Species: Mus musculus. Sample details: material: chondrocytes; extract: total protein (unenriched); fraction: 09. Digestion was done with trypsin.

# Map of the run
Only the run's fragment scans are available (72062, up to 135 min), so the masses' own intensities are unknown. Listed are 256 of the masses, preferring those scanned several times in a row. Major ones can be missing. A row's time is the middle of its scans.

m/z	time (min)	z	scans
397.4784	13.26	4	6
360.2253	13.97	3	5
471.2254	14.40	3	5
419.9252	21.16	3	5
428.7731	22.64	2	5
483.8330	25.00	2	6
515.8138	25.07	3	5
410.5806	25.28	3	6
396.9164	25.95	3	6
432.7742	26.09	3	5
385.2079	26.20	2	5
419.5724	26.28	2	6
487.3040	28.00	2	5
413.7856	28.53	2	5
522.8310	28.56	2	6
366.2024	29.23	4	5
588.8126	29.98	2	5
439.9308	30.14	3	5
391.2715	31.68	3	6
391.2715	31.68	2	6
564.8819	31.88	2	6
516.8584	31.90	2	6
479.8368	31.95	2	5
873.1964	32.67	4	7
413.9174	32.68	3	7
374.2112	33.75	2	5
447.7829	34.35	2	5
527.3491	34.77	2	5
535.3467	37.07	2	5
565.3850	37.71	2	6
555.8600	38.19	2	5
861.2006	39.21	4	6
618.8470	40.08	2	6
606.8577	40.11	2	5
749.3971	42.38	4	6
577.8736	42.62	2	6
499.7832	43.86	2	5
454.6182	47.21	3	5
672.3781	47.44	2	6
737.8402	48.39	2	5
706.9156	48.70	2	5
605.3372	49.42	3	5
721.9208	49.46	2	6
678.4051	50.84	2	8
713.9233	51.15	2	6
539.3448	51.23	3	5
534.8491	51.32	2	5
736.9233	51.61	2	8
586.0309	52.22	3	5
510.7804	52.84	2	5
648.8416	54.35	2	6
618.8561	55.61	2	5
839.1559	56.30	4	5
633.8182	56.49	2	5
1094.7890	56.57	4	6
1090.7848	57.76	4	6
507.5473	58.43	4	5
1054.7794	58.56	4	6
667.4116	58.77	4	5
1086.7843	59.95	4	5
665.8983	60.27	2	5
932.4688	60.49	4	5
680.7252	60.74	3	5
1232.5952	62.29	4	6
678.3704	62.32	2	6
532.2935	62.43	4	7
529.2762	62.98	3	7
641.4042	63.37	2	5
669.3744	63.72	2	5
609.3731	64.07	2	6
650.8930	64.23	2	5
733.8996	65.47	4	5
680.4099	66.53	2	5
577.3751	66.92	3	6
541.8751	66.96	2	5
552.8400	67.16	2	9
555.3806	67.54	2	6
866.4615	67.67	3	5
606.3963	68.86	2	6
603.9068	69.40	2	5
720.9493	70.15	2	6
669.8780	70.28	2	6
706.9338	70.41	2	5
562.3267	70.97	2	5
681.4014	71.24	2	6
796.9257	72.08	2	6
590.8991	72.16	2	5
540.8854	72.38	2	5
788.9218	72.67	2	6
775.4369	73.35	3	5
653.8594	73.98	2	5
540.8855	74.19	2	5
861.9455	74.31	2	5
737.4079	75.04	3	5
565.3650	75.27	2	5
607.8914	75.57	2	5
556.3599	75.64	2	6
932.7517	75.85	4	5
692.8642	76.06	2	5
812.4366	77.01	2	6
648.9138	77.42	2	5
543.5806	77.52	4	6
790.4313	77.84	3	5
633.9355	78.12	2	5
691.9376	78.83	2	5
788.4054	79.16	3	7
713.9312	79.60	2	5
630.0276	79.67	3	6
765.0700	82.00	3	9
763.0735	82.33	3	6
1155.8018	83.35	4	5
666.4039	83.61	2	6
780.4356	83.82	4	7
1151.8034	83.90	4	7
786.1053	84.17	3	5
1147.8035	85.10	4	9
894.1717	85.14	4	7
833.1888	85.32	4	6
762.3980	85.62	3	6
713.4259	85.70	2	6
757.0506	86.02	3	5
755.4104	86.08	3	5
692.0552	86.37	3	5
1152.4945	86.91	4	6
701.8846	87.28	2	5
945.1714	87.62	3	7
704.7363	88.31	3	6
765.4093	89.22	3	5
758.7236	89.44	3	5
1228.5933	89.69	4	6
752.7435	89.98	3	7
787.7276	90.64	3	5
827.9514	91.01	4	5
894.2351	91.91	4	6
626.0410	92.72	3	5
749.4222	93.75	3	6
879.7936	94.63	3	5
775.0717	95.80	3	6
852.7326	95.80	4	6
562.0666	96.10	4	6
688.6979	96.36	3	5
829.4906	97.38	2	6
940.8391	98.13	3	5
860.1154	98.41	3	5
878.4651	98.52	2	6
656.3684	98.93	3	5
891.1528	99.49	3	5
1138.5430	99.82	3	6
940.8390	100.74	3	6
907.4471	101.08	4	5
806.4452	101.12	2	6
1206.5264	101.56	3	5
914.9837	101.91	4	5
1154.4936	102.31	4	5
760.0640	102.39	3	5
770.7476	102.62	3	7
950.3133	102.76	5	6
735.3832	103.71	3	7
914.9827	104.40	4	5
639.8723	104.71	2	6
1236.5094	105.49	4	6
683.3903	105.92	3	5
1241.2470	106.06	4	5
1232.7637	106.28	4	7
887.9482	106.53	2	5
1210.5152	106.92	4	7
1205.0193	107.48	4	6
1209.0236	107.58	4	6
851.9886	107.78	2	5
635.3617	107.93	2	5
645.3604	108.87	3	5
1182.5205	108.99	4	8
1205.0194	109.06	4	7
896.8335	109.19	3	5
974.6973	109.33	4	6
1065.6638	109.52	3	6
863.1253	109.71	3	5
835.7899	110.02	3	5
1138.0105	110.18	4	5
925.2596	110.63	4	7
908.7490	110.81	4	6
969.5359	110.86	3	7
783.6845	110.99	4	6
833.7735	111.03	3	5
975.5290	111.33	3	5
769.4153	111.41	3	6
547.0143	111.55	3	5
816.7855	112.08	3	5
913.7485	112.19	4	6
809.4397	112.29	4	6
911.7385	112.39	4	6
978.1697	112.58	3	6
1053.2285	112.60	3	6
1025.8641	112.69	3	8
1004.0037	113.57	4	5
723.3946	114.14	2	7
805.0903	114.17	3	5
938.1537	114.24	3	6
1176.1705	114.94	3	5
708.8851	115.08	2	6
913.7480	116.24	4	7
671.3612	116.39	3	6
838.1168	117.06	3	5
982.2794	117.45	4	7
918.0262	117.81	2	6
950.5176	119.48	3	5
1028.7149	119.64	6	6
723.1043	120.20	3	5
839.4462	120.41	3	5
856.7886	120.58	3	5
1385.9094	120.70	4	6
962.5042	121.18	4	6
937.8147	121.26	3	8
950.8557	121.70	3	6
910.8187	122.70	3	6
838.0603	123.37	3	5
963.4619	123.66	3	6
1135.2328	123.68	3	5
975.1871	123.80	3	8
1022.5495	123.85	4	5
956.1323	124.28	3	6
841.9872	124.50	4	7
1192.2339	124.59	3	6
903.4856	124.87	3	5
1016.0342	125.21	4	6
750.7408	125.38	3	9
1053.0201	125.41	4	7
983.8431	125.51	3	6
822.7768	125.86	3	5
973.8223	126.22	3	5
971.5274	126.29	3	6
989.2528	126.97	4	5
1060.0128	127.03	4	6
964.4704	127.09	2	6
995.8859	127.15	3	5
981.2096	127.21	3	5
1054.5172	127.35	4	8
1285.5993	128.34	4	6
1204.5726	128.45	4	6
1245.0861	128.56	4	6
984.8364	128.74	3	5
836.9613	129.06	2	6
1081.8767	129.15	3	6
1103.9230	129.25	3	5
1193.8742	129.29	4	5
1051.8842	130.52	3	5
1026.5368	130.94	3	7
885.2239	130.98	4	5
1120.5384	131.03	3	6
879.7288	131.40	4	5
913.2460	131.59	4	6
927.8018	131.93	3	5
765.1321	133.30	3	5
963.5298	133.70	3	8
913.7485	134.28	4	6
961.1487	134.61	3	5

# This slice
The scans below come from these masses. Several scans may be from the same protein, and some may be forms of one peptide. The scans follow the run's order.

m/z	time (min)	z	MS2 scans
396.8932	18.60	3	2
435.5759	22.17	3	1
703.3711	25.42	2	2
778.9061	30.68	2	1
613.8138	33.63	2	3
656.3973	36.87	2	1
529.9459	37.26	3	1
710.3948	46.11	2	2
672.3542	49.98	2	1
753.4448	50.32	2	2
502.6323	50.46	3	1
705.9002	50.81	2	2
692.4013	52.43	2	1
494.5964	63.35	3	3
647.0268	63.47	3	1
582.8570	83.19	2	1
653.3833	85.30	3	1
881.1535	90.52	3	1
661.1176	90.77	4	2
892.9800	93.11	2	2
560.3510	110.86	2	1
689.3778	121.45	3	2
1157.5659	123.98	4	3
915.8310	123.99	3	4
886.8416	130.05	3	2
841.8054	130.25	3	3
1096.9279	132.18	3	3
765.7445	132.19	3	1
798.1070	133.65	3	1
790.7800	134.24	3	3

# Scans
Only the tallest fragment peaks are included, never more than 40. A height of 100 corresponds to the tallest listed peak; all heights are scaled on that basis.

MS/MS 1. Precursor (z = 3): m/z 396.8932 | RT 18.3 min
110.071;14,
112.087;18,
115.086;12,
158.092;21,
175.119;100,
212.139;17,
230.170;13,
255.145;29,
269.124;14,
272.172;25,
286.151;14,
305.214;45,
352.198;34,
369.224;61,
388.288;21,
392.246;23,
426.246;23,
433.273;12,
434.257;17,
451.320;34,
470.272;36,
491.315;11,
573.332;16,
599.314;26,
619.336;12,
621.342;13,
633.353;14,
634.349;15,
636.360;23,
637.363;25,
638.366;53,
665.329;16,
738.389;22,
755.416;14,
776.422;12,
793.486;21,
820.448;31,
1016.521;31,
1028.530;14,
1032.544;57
Top hit: (+304.21)-ERETPPR [99%]
Identified fragments:
175.119: y1
369.224: y3
305.214: tag ion
470.272: y4
352.198: y3-NH3
820.448: b4
255.145: y2-NH3
599.314: y5
272.172: y2
738.389: y6-NH3
158.092: y1-NH3
112.087: imm(R-NH3)
434.257: b1
573.332: b2-NH3
755.416: y6
286.151: int. RE

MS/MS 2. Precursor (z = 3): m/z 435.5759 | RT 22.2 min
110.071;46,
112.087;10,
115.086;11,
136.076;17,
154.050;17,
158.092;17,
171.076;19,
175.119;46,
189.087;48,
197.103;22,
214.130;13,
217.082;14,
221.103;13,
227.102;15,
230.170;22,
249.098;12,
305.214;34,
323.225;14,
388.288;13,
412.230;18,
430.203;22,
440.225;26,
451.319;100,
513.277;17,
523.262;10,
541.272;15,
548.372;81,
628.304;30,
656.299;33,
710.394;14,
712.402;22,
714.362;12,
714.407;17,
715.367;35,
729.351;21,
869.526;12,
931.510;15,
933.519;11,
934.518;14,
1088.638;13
Top hit: SEGRPETPK(+304.21) [99%]
Identified fragments:
451.319: y1
548.372: y2
189.087: a2
305.214: tag ion
656.299: b6
628.304: a6
440.225: int. EGRP
430.203: b4
217.082: b2
1088.638: y7
112.087: imm(R-NH3)

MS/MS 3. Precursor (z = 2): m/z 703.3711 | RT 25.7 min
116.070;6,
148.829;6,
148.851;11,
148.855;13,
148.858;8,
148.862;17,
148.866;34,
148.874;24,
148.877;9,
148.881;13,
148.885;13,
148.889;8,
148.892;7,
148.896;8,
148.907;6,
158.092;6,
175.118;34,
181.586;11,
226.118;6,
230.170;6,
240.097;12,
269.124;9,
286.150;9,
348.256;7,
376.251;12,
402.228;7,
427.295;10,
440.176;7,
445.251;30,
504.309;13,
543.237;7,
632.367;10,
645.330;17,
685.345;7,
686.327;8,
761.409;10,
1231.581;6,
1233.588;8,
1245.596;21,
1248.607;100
Top hit: (+304.21)-AQQEAEAAQR [99%]
Identified fragments:
175.118: y1
445.251: y4
645.330: y6
504.309: b2
376.251: b1
632.367: b3
761.409: b4
286.150: y2-NH3
348.256: a1
158.092: y1-NH3

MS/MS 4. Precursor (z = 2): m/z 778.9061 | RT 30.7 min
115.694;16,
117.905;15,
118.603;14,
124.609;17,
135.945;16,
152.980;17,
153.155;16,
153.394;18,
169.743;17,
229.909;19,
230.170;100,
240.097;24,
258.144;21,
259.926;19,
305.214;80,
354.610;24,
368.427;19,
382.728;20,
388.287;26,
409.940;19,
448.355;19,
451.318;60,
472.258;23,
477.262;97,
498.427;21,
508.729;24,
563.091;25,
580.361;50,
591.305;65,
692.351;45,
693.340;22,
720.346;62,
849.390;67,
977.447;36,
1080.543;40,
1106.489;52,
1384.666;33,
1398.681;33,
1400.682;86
Top hit: (+304.21)-GDNEEQEK(+304.21) [99%]
Identified fragments:
477.262: b2
305.214: tag ion
849.390: b5
591.305: b3
720.346: b4
451.318: y1
1106.489: b7
580.361: y2
692.351: a4
1080.543: y6
977.447: b6

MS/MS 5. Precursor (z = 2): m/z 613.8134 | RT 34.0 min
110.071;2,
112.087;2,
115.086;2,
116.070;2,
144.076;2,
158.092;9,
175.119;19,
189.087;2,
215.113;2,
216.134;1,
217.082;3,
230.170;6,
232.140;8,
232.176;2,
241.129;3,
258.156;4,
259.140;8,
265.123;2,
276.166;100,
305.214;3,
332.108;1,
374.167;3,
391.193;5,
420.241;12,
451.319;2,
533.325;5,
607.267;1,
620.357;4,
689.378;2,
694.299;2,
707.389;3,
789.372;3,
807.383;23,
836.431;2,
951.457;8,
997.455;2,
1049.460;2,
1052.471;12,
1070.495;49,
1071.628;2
Top hit: (+304.21)-DLSSEDTR [99%]
Identified fragments:
276.166: y2
807.383: y7
175.119: y1
420.241: b1
158.092: y1-NH3
259.140: y2-NH3
951.457: b6
391.193: y3
533.325: b2
620.357: b3
258.156: y2-H2O
305.214: tag ion
707.389: b4
217.082: int. SE
789.372: y7-H2O
374.167: y3-NH3
694.299: y6
112.087: imm(R-NH3)
689.378: b4-H2O
189.087: int. SE-CO
836.431: b5
607.267: y5
332.108: int. SED

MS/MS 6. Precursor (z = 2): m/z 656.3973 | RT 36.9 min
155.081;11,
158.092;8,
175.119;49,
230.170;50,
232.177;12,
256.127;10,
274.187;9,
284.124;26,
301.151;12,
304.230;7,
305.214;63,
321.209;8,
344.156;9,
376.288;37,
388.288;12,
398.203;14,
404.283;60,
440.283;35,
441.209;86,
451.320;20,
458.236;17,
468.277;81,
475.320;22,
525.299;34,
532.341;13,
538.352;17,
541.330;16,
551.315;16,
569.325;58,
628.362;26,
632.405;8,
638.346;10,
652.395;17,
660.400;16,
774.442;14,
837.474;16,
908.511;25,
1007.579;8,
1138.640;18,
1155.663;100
Top hit: (+304.21)-VAGQNSK(+304.21) [99%]
Identified fragments:
305.214: tag ion
404.283: b1
376.288: a1
908.511: y6
475.320: b2
451.320: y1
538.352: y2
652.395: y3
660.400: b4
837.474: y5
774.442: b5
532.341: b3
632.405: a4

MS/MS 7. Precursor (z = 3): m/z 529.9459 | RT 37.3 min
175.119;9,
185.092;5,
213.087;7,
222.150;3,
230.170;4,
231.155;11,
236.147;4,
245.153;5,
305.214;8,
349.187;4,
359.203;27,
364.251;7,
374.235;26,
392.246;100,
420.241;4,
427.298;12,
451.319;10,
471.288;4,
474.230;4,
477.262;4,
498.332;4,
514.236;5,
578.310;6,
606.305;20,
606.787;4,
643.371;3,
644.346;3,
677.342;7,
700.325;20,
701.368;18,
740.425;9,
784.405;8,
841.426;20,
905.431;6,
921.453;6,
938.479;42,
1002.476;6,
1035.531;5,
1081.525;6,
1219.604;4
Top hit: (+304.21)-SPPPGM(+15.99)GLNQNR [99%]
Identified fragments:
392.246: b1
938.479: y9-CH4SO
841.426: y8-CH4SO
701.368: y6
175.119: y1
740.425: b5
784.405: y7-CH4SO
305.214: tag ion
364.251: a1
1002.476: y9
905.431: y8
1035.531: y10-CH4SO
514.236: y4-NH3
471.288: b2-H2O
349.187: int. PPPG
644.346: y5

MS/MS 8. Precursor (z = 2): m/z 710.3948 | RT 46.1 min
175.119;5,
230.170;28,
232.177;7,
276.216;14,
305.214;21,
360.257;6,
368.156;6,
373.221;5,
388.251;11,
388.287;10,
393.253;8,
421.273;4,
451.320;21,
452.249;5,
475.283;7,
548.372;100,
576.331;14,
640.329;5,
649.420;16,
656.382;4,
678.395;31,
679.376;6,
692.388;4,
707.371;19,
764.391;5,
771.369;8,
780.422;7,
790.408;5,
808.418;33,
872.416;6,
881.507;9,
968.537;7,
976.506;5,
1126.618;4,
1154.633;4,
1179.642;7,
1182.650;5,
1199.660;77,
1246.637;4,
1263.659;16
Top hit: (+304.21)-M(+15.99)STMTPK(+304.21) [99%]
Identified fragments:
548.372: y2
808.418: b5-CH4SO
678.395: precursor-CH4SO^2
451.320: y1
305.214: tag ion
707.371: b4-CH4SO
649.420: y3
576.331: b3-CH4SO
881.507: y5
771.369: b4
475.283: b2-CH4SO
968.537: y6
872.416: b5
640.329: b3
452.249: b1

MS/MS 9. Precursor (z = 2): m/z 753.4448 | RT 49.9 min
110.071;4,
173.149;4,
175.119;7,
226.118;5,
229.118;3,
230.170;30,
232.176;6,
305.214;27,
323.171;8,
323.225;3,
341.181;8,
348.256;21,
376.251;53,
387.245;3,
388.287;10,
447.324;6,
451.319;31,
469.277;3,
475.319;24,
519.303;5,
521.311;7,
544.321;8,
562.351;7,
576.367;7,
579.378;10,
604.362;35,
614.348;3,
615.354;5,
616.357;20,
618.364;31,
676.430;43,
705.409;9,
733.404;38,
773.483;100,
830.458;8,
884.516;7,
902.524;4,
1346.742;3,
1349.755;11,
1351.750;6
Top hit: (+304.21)-AVEEPPQK(+304.21) [99%]
Identified fragments:
773.483: y4
376.251: b1
676.430: y3
733.404: b4
604.362: b3
451.319: y1
305.214: tag ion
475.319: b2
348.256: a1
579.378: y2
705.409: a4
323.171: int. PPQ
830.458: b5
576.367: a3
562.351: y2-NH3
884.516: y5-H2O
447.324: a2
226.118: int. PQ
902.524: y5
387.245: y4^2
229.118: int. VE

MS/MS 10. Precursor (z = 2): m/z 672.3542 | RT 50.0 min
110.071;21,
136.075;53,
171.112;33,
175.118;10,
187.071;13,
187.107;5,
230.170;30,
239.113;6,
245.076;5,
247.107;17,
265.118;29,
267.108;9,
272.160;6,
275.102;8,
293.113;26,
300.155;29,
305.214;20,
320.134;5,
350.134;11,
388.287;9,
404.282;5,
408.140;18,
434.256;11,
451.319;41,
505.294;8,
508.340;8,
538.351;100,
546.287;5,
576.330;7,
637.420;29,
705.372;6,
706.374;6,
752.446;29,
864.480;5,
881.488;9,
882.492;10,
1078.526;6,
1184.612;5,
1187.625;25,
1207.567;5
Top hit: LGEYEDVSK(+304.21) [99%]
Identified fragments:
538.351: y2
136.075: imm(Y)
451.319: y1
171.112: b2
637.420: y3
752.446: y4
265.118: int. EY-CO
300.155: b3
293.113: int. EY
305.214: tag ion
408.140: int. YED
187.071: int. GE
350.134: int. GEY
882.492: y5 M+1
881.488: y5
275.102: int. EY-H2O
272.160: a3
245.076: int. ED
187.107: int. VS

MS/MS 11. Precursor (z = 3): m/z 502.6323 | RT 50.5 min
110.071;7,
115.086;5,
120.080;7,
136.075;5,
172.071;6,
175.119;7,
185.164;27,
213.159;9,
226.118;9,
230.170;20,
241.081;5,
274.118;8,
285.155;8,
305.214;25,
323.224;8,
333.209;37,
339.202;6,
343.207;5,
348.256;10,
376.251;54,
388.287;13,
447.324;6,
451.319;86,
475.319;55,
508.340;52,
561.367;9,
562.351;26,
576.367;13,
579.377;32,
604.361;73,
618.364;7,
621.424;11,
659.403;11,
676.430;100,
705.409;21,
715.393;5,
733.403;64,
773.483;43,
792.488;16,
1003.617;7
The same neutral mass as scan 9, in a different charge state. Shared peaks include scan 9's b1, b2, b3, b4, y1, y2, y3 and y4.
Top hit: (+304.21)-AVEEPPQK(+304.21) [99%]
Identified fragments:
676.430: y3
451.319: y1
604.361: b3
733.403: b4
475.319: b2
376.251: b1
773.483: y4
579.377: y2
562.351: y2-NH3
305.214: tag ion
705.409: a4
576.367: a3
659.403: y3-NH3
348.256: a1
226.118: int. PQ
561.367: y2-H2O
447.324: a2
715.393: b4-H2O

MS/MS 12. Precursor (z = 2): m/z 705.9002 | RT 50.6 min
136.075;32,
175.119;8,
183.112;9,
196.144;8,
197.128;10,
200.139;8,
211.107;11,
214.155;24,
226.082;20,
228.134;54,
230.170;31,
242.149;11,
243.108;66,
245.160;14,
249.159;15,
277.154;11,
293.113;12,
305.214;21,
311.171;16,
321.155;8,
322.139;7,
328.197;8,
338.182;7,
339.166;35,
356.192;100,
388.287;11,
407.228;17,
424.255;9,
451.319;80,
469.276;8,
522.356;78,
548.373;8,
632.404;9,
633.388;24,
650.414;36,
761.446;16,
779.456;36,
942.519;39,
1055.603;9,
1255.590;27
Top hit: INQLYEQAK(+304.21) [99%]
Identified fragments:
356.192: b3
451.319: y1
522.356: y2
243.108: int. NQ
228.134: b2
942.519: y5
779.456: y4
650.414: y3
339.166: b3-NH3
136.075: imm(Y)
633.388: y3-NH3
214.155: int. QL-CO
305.214: tag ion
761.446: y4-H2O
249.159: int. LY-CO
293.113: int. YE
211.107: b2-NH3
277.154: int. LY
242.149: int. QL
1055.603: y6
632.404: y3-H2O
469.276: b4
200.139: a2
328.197: a3
338.182: b3-H2O

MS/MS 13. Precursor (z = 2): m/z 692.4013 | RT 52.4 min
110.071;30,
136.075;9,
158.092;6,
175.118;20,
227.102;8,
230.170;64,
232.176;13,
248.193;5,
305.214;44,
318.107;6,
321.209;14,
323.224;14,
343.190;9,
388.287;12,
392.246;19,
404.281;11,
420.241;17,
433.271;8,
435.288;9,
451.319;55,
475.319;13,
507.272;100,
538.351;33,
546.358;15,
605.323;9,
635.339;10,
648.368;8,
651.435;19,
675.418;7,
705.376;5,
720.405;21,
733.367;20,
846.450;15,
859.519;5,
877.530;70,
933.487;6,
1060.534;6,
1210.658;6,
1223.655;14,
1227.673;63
Top hit: (+304.21)-SDPELSK(+304.21) [99%]
Identified fragments:
507.272: b2
877.530: y5
451.319: y1
305.214: tag ion
538.351: y2
733.367: b4
651.435: y3
392.246: b1
846.450: b5
227.102: int. PE
933.487: b6
859.519: y5-H2O
705.376: a4

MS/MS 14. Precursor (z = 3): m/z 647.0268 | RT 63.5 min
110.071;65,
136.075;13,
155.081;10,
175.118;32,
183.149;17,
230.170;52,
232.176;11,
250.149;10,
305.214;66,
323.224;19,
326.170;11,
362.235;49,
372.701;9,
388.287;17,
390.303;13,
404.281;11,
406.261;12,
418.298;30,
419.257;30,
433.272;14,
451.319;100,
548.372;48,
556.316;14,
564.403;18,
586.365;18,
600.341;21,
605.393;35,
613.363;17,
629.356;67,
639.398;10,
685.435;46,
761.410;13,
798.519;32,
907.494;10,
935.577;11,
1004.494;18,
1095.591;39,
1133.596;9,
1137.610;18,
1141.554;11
Top hit: (+304.21)-QDVNENHIVVQALR [99%]
Identified fragments:
629.356: b3-H2O
305.214: tag ion
110.071: imm(H)
685.435: y6
175.118: y1
798.519: y7
1004.494: b6
586.365: y5
433.272: b1
761.410: b4
1141.554: b7
935.577: y8

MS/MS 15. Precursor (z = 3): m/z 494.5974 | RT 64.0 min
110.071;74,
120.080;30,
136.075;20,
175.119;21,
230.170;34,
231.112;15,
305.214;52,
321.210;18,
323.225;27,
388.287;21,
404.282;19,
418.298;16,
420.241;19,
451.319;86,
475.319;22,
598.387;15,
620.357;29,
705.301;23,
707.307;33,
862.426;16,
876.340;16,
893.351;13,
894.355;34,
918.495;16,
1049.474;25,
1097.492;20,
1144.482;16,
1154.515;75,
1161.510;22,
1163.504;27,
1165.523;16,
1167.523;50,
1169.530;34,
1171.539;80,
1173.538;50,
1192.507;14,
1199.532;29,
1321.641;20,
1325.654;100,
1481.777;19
Top hit: no peptide assigned

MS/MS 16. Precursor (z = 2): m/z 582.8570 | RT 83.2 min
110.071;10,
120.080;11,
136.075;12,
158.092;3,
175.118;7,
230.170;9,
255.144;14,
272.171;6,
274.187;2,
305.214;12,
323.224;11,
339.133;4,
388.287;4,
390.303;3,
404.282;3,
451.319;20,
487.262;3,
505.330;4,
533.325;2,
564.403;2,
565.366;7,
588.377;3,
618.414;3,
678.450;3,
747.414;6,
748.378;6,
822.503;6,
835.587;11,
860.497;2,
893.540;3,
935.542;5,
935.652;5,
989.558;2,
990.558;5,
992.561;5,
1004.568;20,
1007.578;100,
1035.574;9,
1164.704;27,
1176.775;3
Top hit: (+304.21)-LFLSGAPR [99%]
Identified fragments:
1164.704: precursor
255.144: y2-NH3
305.214: tag ion
120.080: imm(F)
565.366: b2
175.118: y1
272.171: y2
747.414: y7
822.503: b5
678.450: b3
893.540: b6
390.303: a1
158.092: y1-NH3
487.262: y5

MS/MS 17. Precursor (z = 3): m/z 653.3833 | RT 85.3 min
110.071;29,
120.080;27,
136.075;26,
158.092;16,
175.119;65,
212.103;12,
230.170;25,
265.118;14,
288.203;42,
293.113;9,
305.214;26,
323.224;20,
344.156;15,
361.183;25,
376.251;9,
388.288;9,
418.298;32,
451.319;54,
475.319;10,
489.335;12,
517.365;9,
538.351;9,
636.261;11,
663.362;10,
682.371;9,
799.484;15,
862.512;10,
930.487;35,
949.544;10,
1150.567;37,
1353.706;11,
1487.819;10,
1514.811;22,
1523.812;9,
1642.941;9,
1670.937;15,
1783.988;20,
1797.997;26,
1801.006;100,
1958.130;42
Top hit: (+304.21)-LAVGNIRPESLSEIR [90%]
Identified fragments:
175.119: y1
288.203: y2
1958.130: precursor
930.487: y8
418.298: b1
305.214: tag ion
158.092: y1-NH3
1670.937: b13
489.335: b2
1353.706: y12-NH3
1642.941: a13
1523.812: y14-NH3

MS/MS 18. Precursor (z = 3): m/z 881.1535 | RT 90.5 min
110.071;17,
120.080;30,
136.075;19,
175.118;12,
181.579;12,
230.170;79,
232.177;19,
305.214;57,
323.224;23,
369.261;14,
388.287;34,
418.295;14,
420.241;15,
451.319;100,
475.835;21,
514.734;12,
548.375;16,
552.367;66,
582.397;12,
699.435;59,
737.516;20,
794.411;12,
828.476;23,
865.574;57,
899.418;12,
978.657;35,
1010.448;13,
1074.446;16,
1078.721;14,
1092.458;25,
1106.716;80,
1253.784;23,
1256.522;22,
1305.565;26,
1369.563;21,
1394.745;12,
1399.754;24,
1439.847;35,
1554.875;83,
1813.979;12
Top hit: (+304.21)-K(+304.21)QIQFADDMQEFTK(+304.21) [99%]
Identified fragments:
451.319: y1
1554.875: b8
1106.716: b4
552.367: y2
699.435: y3
865.574: b2
305.214: tag ion
978.657: b3
1439.847: b7
120.080: imm(F)
1253.784: b5
828.476: y4
737.516: b1
1078.721: a4
369.261: b1^2
1813.979: b10

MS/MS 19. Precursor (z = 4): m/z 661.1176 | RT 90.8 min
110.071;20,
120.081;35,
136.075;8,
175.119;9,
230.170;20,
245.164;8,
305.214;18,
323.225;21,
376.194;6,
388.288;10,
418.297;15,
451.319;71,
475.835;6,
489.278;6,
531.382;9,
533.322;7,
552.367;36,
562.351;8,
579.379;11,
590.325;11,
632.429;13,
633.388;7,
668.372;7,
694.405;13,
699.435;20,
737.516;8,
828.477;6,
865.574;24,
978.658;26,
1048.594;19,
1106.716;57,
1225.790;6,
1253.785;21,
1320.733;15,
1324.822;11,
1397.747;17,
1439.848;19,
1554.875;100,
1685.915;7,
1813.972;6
Same neutral mass as scan 18, in a different charge state and at about the same time. Shared peaks include scan 18's b5, b7, b8, b10, y1, y2, y3 and y4.
Top hit: (+304.21)-K(+304.21)QIQFADDMQEFTK(+304.21) [99%]
Identified fragments:
1554.875: b8
451.319: y1
1106.716: b4
552.367: y2
120.081: imm(F)
978.658: b3
865.574: b2
1253.785: b5
699.435: y3
1439.848: b7
305.214: tag ion
1324.822: b6
737.516: b1
1685.915: b9
828.477: y4
1813.972: b10
1225.790: a5

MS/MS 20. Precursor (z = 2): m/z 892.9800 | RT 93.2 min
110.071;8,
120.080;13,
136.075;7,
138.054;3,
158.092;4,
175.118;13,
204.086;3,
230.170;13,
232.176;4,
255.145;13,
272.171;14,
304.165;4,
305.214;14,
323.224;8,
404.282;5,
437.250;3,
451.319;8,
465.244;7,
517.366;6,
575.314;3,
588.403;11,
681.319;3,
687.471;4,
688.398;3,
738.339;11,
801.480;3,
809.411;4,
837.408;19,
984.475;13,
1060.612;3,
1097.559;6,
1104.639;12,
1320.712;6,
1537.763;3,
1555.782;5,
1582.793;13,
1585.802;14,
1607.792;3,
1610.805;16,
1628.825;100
Top hit: (+304.21)-C(+57.02)SEGVFLLTTTPR [99%]
Identified fragments:
837.408: b5
305.214: tag ion
272.171: y2
255.145: y2-NH3
984.475: b6
120.080: imm(F)
175.118: y1
1104.639: y10
738.339: b4
465.244: b1
1097.559: b7
1320.712: y12
158.092: y1-NH3
809.411: a5
304.165: int. GVF
437.250: a1
575.314: y5
681.319: b3
801.480: y7
688.398: y6

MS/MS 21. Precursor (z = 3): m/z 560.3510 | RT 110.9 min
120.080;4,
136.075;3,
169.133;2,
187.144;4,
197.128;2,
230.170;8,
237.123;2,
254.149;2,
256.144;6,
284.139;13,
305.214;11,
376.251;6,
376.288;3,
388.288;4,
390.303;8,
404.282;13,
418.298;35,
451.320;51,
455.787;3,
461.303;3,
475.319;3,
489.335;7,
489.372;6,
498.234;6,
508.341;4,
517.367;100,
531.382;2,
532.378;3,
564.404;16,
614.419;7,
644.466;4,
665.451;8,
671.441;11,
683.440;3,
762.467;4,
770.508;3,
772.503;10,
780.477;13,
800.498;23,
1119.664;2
Top hit: (+304.21)-LVPWVDTIK(+304.21) [99%]
Identified fragments:
517.367: b2
451.320: y1
418.298: b1
800.498: b4
564.404: y2
780.477: y4
284.139: int. PW
305.214: tag ion
772.503: a4
665.451: y3
390.303: a1
614.419: b3
256.144: int. PW-CO
489.372: a2
498.234: int. PWVD
762.467: y4-H2O
197.128: int. VP
169.133: int. VP-CO

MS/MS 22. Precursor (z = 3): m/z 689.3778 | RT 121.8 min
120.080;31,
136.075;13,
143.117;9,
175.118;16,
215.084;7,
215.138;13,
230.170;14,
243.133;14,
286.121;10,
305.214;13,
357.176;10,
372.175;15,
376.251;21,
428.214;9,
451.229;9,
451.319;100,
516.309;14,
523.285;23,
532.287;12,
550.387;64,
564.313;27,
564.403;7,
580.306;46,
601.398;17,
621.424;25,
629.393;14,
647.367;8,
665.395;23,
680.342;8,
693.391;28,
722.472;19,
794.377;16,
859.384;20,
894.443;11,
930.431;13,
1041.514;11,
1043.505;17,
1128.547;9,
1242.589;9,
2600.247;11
Top hit: LEEMINELAVAMTAVK(+304.21) [99%]
Identified fragments:
451.319: y1
550.387: y2
621.424: y3
859.384: b7
722.472: y4
1043.505: b9
372.175: b3
243.133: b2
215.138: a2
305.214: tag ion
357.176: int. INE
428.214: int. NELA

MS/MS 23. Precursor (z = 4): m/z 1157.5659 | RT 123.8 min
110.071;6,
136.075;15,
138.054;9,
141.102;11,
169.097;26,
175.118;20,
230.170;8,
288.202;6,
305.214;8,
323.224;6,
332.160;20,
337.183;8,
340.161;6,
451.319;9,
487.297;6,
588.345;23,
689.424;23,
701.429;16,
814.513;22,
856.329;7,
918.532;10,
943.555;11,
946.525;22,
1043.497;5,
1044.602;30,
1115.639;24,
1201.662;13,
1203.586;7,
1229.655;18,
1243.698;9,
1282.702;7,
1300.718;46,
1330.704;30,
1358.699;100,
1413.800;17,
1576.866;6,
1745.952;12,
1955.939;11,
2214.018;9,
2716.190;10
Top hit: (+304.21)-RLDQEPWEPGGQEEEEAEDGEPAPAYLGQATELITQALR [99%]
Identified fragments:
1358.699: b8
1300.718: y12
1044.602: y9
1330.704: a8
169.097: int. PA
1115.639: y10
689.424: b3
588.345: y5
946.525: b5
814.513: y7
175.118: y1
332.160: int. PAY
1229.655: b7
1413.800: y13
701.429: y6
136.075: imm(Y)
1201.662: a7
1955.939: b14
141.102: int. PA-CO
943.555: y8
918.532: a5
2214.018: b16
1243.698: y11
337.183: int. PAPA
305.214: tag ion
1282.702: y12-H2O
340.161: int. PGGQ
288.202: y2
487.297: y4
1576.866: y14

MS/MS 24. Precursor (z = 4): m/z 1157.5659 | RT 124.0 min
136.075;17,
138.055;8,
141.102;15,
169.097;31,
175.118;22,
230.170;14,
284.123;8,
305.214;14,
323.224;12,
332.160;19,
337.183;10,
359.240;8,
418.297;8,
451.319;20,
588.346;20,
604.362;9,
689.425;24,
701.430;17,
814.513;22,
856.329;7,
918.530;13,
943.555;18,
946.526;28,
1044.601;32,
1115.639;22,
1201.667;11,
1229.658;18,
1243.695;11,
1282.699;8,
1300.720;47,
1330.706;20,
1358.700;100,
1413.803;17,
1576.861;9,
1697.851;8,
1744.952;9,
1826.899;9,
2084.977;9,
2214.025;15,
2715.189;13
Same precursor as scan 23 and at about the same time. Shared peaks include scan 23's y7, y8, y9, y10, y11, y12, y13 and y14.
Top hit: (+304.21)-RLDQEPWEPGGQEEEEAEDGEPAPAYLGQATELITQALR [99%]
Identified fragments:
1358.700: b8
1300.720: y12
1044.601: y9
169.097: int. PA
946.526: b5
689.425: b3
814.513: y7
175.118: y1
1115.639: y10
1330.706: a8
588.346: y5
332.160: int. PAY
1229.658: b7
943.555: y8
136.075: imm(Y)
701.430: y6
1413.803: y13
141.102: int. PA-CO
2214.025: b16
305.214: tag ion
2715.189: b21
918.530: a5
1201.667: a7
1243.695: y11
1744.952: y16
1826.899: b13
2084.977: b15
1576.861: y14
359.240: y3
284.123: int. EPG
1282.699: y12-H2O
1697.851: b12

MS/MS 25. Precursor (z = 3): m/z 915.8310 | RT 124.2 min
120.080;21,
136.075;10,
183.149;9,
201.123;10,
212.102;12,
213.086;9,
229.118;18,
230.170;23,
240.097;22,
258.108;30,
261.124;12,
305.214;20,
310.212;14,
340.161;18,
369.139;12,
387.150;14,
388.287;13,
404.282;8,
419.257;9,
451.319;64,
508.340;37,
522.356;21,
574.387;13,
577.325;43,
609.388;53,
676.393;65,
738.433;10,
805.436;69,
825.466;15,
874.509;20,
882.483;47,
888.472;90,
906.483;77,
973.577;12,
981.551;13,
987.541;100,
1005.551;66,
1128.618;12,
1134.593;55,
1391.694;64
Top hit: (+304.21)-NSAVETVEQELLFVGSETGK(+304.21) [99%]
Identified fragments:
987.541: b7-H2O
888.472: b6-H2O
906.483: b6
805.436: b5
1005.551: b7
676.393: b4
451.319: y1
1391.694: b10
1134.593: b8
609.388: y3
882.483: y6
577.325: b3
508.340: y2
258.108: int. EQ
240.097: int. EQ-H2O
120.080: imm(F)
305.214: tag ion
229.118: int. VE
825.466: y5
387.150: int. EQE
981.551: y7
1128.618: y8
369.139: int. EQE-H2O
201.123: int. TV
738.433: y4
419.257: b1

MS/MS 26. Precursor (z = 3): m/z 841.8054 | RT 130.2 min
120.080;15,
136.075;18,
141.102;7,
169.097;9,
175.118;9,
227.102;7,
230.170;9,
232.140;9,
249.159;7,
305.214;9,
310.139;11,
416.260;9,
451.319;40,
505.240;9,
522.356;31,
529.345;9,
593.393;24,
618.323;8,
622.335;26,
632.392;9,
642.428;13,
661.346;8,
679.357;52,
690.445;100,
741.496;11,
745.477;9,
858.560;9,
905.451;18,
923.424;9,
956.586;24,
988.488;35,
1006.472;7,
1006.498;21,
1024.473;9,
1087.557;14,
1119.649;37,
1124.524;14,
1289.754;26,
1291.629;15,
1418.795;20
Top hit: LYNNITFEELGALLEIPAAK(+304.21) [90%]
Identified fragments:
690.445: y4
451.319: y1
522.356: y2
593.393: y3
136.075: imm(Y)
120.080: imm(F)
1124.524: b9
505.240: b4
305.214: tag ion
618.323: b5
249.159: a2

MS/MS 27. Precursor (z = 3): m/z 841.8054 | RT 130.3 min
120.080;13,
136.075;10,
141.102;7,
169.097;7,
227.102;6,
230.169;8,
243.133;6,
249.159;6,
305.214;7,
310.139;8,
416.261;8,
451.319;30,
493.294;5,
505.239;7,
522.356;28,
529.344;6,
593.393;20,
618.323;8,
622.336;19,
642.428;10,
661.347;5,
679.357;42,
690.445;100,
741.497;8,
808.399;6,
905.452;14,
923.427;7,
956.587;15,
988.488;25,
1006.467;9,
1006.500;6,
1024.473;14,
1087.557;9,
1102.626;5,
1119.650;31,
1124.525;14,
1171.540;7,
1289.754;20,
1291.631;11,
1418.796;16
The same precursor as scan 26 and at about the same time. The peaks in common include that scan's b4, b5, b9, y1, y2, y3 and y4.
Top hit: LYNNITFEELGALLEIPAAK(+304.21) [90%]
Identified fragments:
690.445: y4
451.319: y1
522.356: y2
593.393: y3
1124.525: b9
120.080: imm(F)
136.075: imm(Y)
618.323: b5
505.239: b4
169.097: int. PA
305.214: tag ion
141.102: int. PA-CO
249.159: a2
243.133: int. EL

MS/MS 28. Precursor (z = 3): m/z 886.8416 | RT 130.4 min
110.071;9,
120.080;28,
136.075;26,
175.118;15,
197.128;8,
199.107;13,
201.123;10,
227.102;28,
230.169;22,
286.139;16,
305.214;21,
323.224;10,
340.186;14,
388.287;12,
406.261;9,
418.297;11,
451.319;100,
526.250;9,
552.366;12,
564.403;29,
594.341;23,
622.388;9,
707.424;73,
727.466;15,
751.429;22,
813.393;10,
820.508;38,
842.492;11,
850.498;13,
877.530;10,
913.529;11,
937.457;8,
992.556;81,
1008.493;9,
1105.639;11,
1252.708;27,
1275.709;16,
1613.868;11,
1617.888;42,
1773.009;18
Top hit: (+304.21)-TSTILGDITSIPELADYIK(+304.21) [99%]
Identified fragments:
451.319: y1
992.556: b7
707.424: b4
820.508: b5
564.403: y2
227.102: int. PE
1252.708: y8
136.075: imm(Y)
594.341: b3
305.214: tag ion
1275.709: b10-H2O
286.139: int. LGD
727.466: y3
340.186: int. IPE
199.107: int. PE-CO
842.492: y4
913.529: y5
1105.639: b8
201.123: int. SI
877.530: b6
406.261: b1
526.250: int. PELAD

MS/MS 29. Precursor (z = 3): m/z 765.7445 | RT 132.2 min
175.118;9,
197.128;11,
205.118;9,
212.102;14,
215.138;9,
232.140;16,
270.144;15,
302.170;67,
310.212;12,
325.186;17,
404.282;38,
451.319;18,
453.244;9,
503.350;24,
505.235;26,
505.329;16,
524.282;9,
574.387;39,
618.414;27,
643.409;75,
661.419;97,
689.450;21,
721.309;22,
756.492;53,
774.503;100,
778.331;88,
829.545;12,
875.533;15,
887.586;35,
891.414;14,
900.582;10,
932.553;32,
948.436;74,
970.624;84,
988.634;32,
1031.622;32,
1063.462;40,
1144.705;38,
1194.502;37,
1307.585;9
Top hit: (+304.21)-VVASLLTLMDGIGSEGSEGR [99%]
Identified fragments:
774.503: b5
661.419: b4
778.331: y8
970.624: b7-H2O
643.409: b4-H2O
948.436: y10
756.492: b5-H2O
1063.462: y11
574.387: b3
404.282: b1
1194.502: y12
887.586: b6
988.634: b7
505.235: y5
503.350: b2
721.309: y7
232.140: y2
891.414: y9
197.128: int. LT-H2O
175.118: y1
215.138: int. LT
1307.585: y13

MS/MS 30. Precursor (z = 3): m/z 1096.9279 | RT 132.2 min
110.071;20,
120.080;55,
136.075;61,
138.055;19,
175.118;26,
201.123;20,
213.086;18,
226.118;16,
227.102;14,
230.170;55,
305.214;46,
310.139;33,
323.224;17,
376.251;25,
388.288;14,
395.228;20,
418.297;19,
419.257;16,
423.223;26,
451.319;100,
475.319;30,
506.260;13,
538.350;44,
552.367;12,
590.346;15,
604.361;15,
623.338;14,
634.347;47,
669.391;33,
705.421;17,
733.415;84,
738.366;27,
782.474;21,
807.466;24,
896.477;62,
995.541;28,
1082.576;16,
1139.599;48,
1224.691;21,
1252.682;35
Top hit: (+304.21)-NTNVYVSGLPPDITVDEFIQLMSK(+304.21) [99%]
Identified fragments:
451.319: y1
733.415: b4
896.477: b5
136.075: imm(Y)
120.080: imm(F)
1139.599: b8
634.347: b3
305.214: tag ion
538.350: y2
1252.682: b9
669.391: y3
310.139: int. PPD
995.541: b6
423.223: int. LPPD
782.474: y4
1224.691: a9
201.123: int. TV
213.086: int. PD
705.421: a4
419.257: b1
1082.576: b7
623.338: int. PPDITV

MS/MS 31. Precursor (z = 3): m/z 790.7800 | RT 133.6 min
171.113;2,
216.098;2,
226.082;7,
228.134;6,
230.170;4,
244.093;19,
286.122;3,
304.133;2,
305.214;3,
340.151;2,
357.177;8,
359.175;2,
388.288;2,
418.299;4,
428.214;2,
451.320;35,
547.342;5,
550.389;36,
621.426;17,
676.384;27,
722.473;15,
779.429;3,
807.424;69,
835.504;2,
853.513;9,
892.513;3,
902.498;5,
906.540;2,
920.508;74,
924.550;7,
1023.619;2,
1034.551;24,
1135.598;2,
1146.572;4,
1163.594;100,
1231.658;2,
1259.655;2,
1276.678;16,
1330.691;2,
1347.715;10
Against scan 22, the neutral mass is about 304.21 Da heavier. The peaks in common include scan 22's y1, y2, y3 and y4. Moved by the same mass: that scan's b2 to 547.342, b3 to 676.384, b7 to 1163.594, b9 to 1347.715.
Top hit: (+304.21)-LEEMINELAVAMTAVK(+304.21) [99%]
Identified fragments:
1163.594: b7
920.508: b5
807.424: b4
550.389: y2
451.320: y1
676.384: b3
1034.551: b6
244.093: int. NE
621.426: y3
1276.678: b8
722.473: y4
1347.715: b9
853.513: y5
357.177: int. INE
924.550: y6
226.082: int. NE-H2O
228.134: int. IN
547.342: b2
902.498: b5-H2O
418.299: b1
1146.572: b7-NH3
286.122: int. AMT-H2O
305.214: tag ion
892.513: a5
779.429: a4
1135.598: a7
216.098: int. NE-CO
1330.691: b9-NH3
1259.655: b8-NH3
835.504: y5-H2O
1023.619: y7
428.214: int. NELA
171.113: int. AV
906.540: y6-H2O
304.133: int. AMT
359.175: int. MIN

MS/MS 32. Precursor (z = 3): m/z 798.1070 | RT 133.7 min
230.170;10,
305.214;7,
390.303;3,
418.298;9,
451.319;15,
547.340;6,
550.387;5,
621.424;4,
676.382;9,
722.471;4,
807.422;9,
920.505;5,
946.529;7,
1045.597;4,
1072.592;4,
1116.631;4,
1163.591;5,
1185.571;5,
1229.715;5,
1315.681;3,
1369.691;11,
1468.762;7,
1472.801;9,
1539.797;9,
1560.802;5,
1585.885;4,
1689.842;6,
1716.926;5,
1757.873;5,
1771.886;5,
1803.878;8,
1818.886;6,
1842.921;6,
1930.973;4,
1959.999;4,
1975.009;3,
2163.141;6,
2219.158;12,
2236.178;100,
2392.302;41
Top hit: unassigned

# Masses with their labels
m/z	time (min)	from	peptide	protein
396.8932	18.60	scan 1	(+304.21)-ERETPPR	Sfpq
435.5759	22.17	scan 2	SEGRPETPK(+304.21)	Nipbl
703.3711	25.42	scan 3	(+304.21)-AQQEAEAAQR	Tbcb
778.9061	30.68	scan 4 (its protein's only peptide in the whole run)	(+304.21)-GDNEEQEK(+304.21)	Ncbp2 (rests on one peptide)
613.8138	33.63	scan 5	(+304.21)-DLSSEDTR	Atf1
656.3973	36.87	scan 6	(+304.21)-VAGQNSK(+304.21)	Ddx52
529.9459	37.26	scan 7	(+304.21)-SPPPGM(+15.99)GLNQNR	Sfpq
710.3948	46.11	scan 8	(+304.21)-M(+15.99)STMTPK(+304.21)	Tmed2
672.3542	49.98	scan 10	LGEYEDVSK(+304.21)	Tbcb
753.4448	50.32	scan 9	(+304.21)-AVEEPPQK(+304.21)	Htatsf1
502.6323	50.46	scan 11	(+304.21)-AVEEPPQK(+304.21)	Htatsf1
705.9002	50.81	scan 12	INQLYEQAK(+304.21)	Fermt2
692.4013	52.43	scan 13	(+304.21)-SDPELSK(+304.21)	Nipbl
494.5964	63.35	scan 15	unknown	-
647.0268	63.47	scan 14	(+304.21)-QDVNENHIVVQALR	Dync2h1
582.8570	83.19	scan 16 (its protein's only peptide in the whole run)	(+304.21)-LFLSGAPR	Itga10 (rests on one peptide)
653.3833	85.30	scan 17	(+304.21)-LAVGNIRPESLSEIR	Dync2h1
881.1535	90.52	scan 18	(+304.21)-K(+304.21)QIQFADDMQEFTK(+304.21)	Ahcyl1
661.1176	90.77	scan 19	(+304.21)-K(+304.21)QIQFADDMQEFTK(+304.21)	Ahcyl1
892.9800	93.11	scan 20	(+304.21)-C(+57.02)SEGVFLLTTTPR	Sfpq
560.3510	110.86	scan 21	(+304.21)-LVPWVDTIK(+304.21)	Nipbl
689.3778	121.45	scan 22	LEEMINELAVAMTAVK(+304.21)	Tmed2
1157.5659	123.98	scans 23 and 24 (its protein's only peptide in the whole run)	(+304.21)-RLDQEPWEPGGQEEEEAEDGEPAPAYLGQATELITQALR	Snx15 (rests on one peptide)
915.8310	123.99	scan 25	(+304.21)-NSAVETVEQELLFVGSETGK(+304.21)	Ddx52
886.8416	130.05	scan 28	(+304.21)-TSTILGDITSIPELADYIK(+304.21)	Fermt2
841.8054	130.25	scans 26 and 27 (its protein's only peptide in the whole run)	LYNNITFEELGALLEIPAAK(+304.21)	Cops4 (rests on one peptide)
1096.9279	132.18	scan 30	(+304.21)-NTNVYVSGLPPDITVDEFIQLMSK(+304.21)	Htatsf1
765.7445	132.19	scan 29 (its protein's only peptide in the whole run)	(+304.21)-VVASLLTLMDGIGSEGSEGR	Afg2a (rests on one peptide)
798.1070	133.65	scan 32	unknown	-
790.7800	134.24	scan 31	(+304.21)-LEEMINELAVAMTAVK(+304.21)	Tmed2

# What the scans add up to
- Scans 1, 7 and 20: 3 peptides of Splicing factor, proline- and glutamine-rich (Sfpq, Q8VIJ6). These scans cover residues 33-44, 423-435 and 465-471 of its 699 residues.
- Scans 2, 13 and 21: 3 peptides of Nipped-B-like protein (Nipbl, Q6KCD5). These scans cover residues 604-610, 718-726 and 2753-2761 of its 2798 residues.
- Scans 3 and 10: 2 peptides of Tubulin-folding cofactor B (Tbcb, Q9D1E6). These scans cover residues 95-103 and 139-148 of its 244 residues.
- Scans 6 and 25: 2 peptides of Probable ATP-dependent RNA helicase DDX52 (Ddx52, Q8K301). These scans cover residues 381-400 and 583-589 of its 598 residues.
- Scans 8, 22 and 31: 2 peptides of Transmembrane emp24 domain-containing protein 2 (Tmed2, Q9R0Q3). These scans cover residues 98-104 and 130-145 of its 201 residues.
- Scans 9, 11 and 30: 2 peptides of 17S U2 SnRNP complex component HTATSF1 (Htatsf1, Q8BGC0). These scans cover residues 97-104 and 133-156 of its 757 residues.
- Scans 12 and 28: 2 peptides of Fermitin family homolog 2 (Fermt2, Q8CIB5). These scans cover residues 291-299 and 362-380 of its 680 residues.
- Scans 14 and 17: 2 peptides of Cytoplasmic dynein 2 heavy chain 1 (Dync2h1, Q45VK7). These scans cover residues 1890-1903 and 2989-3003 of its 4306 residues.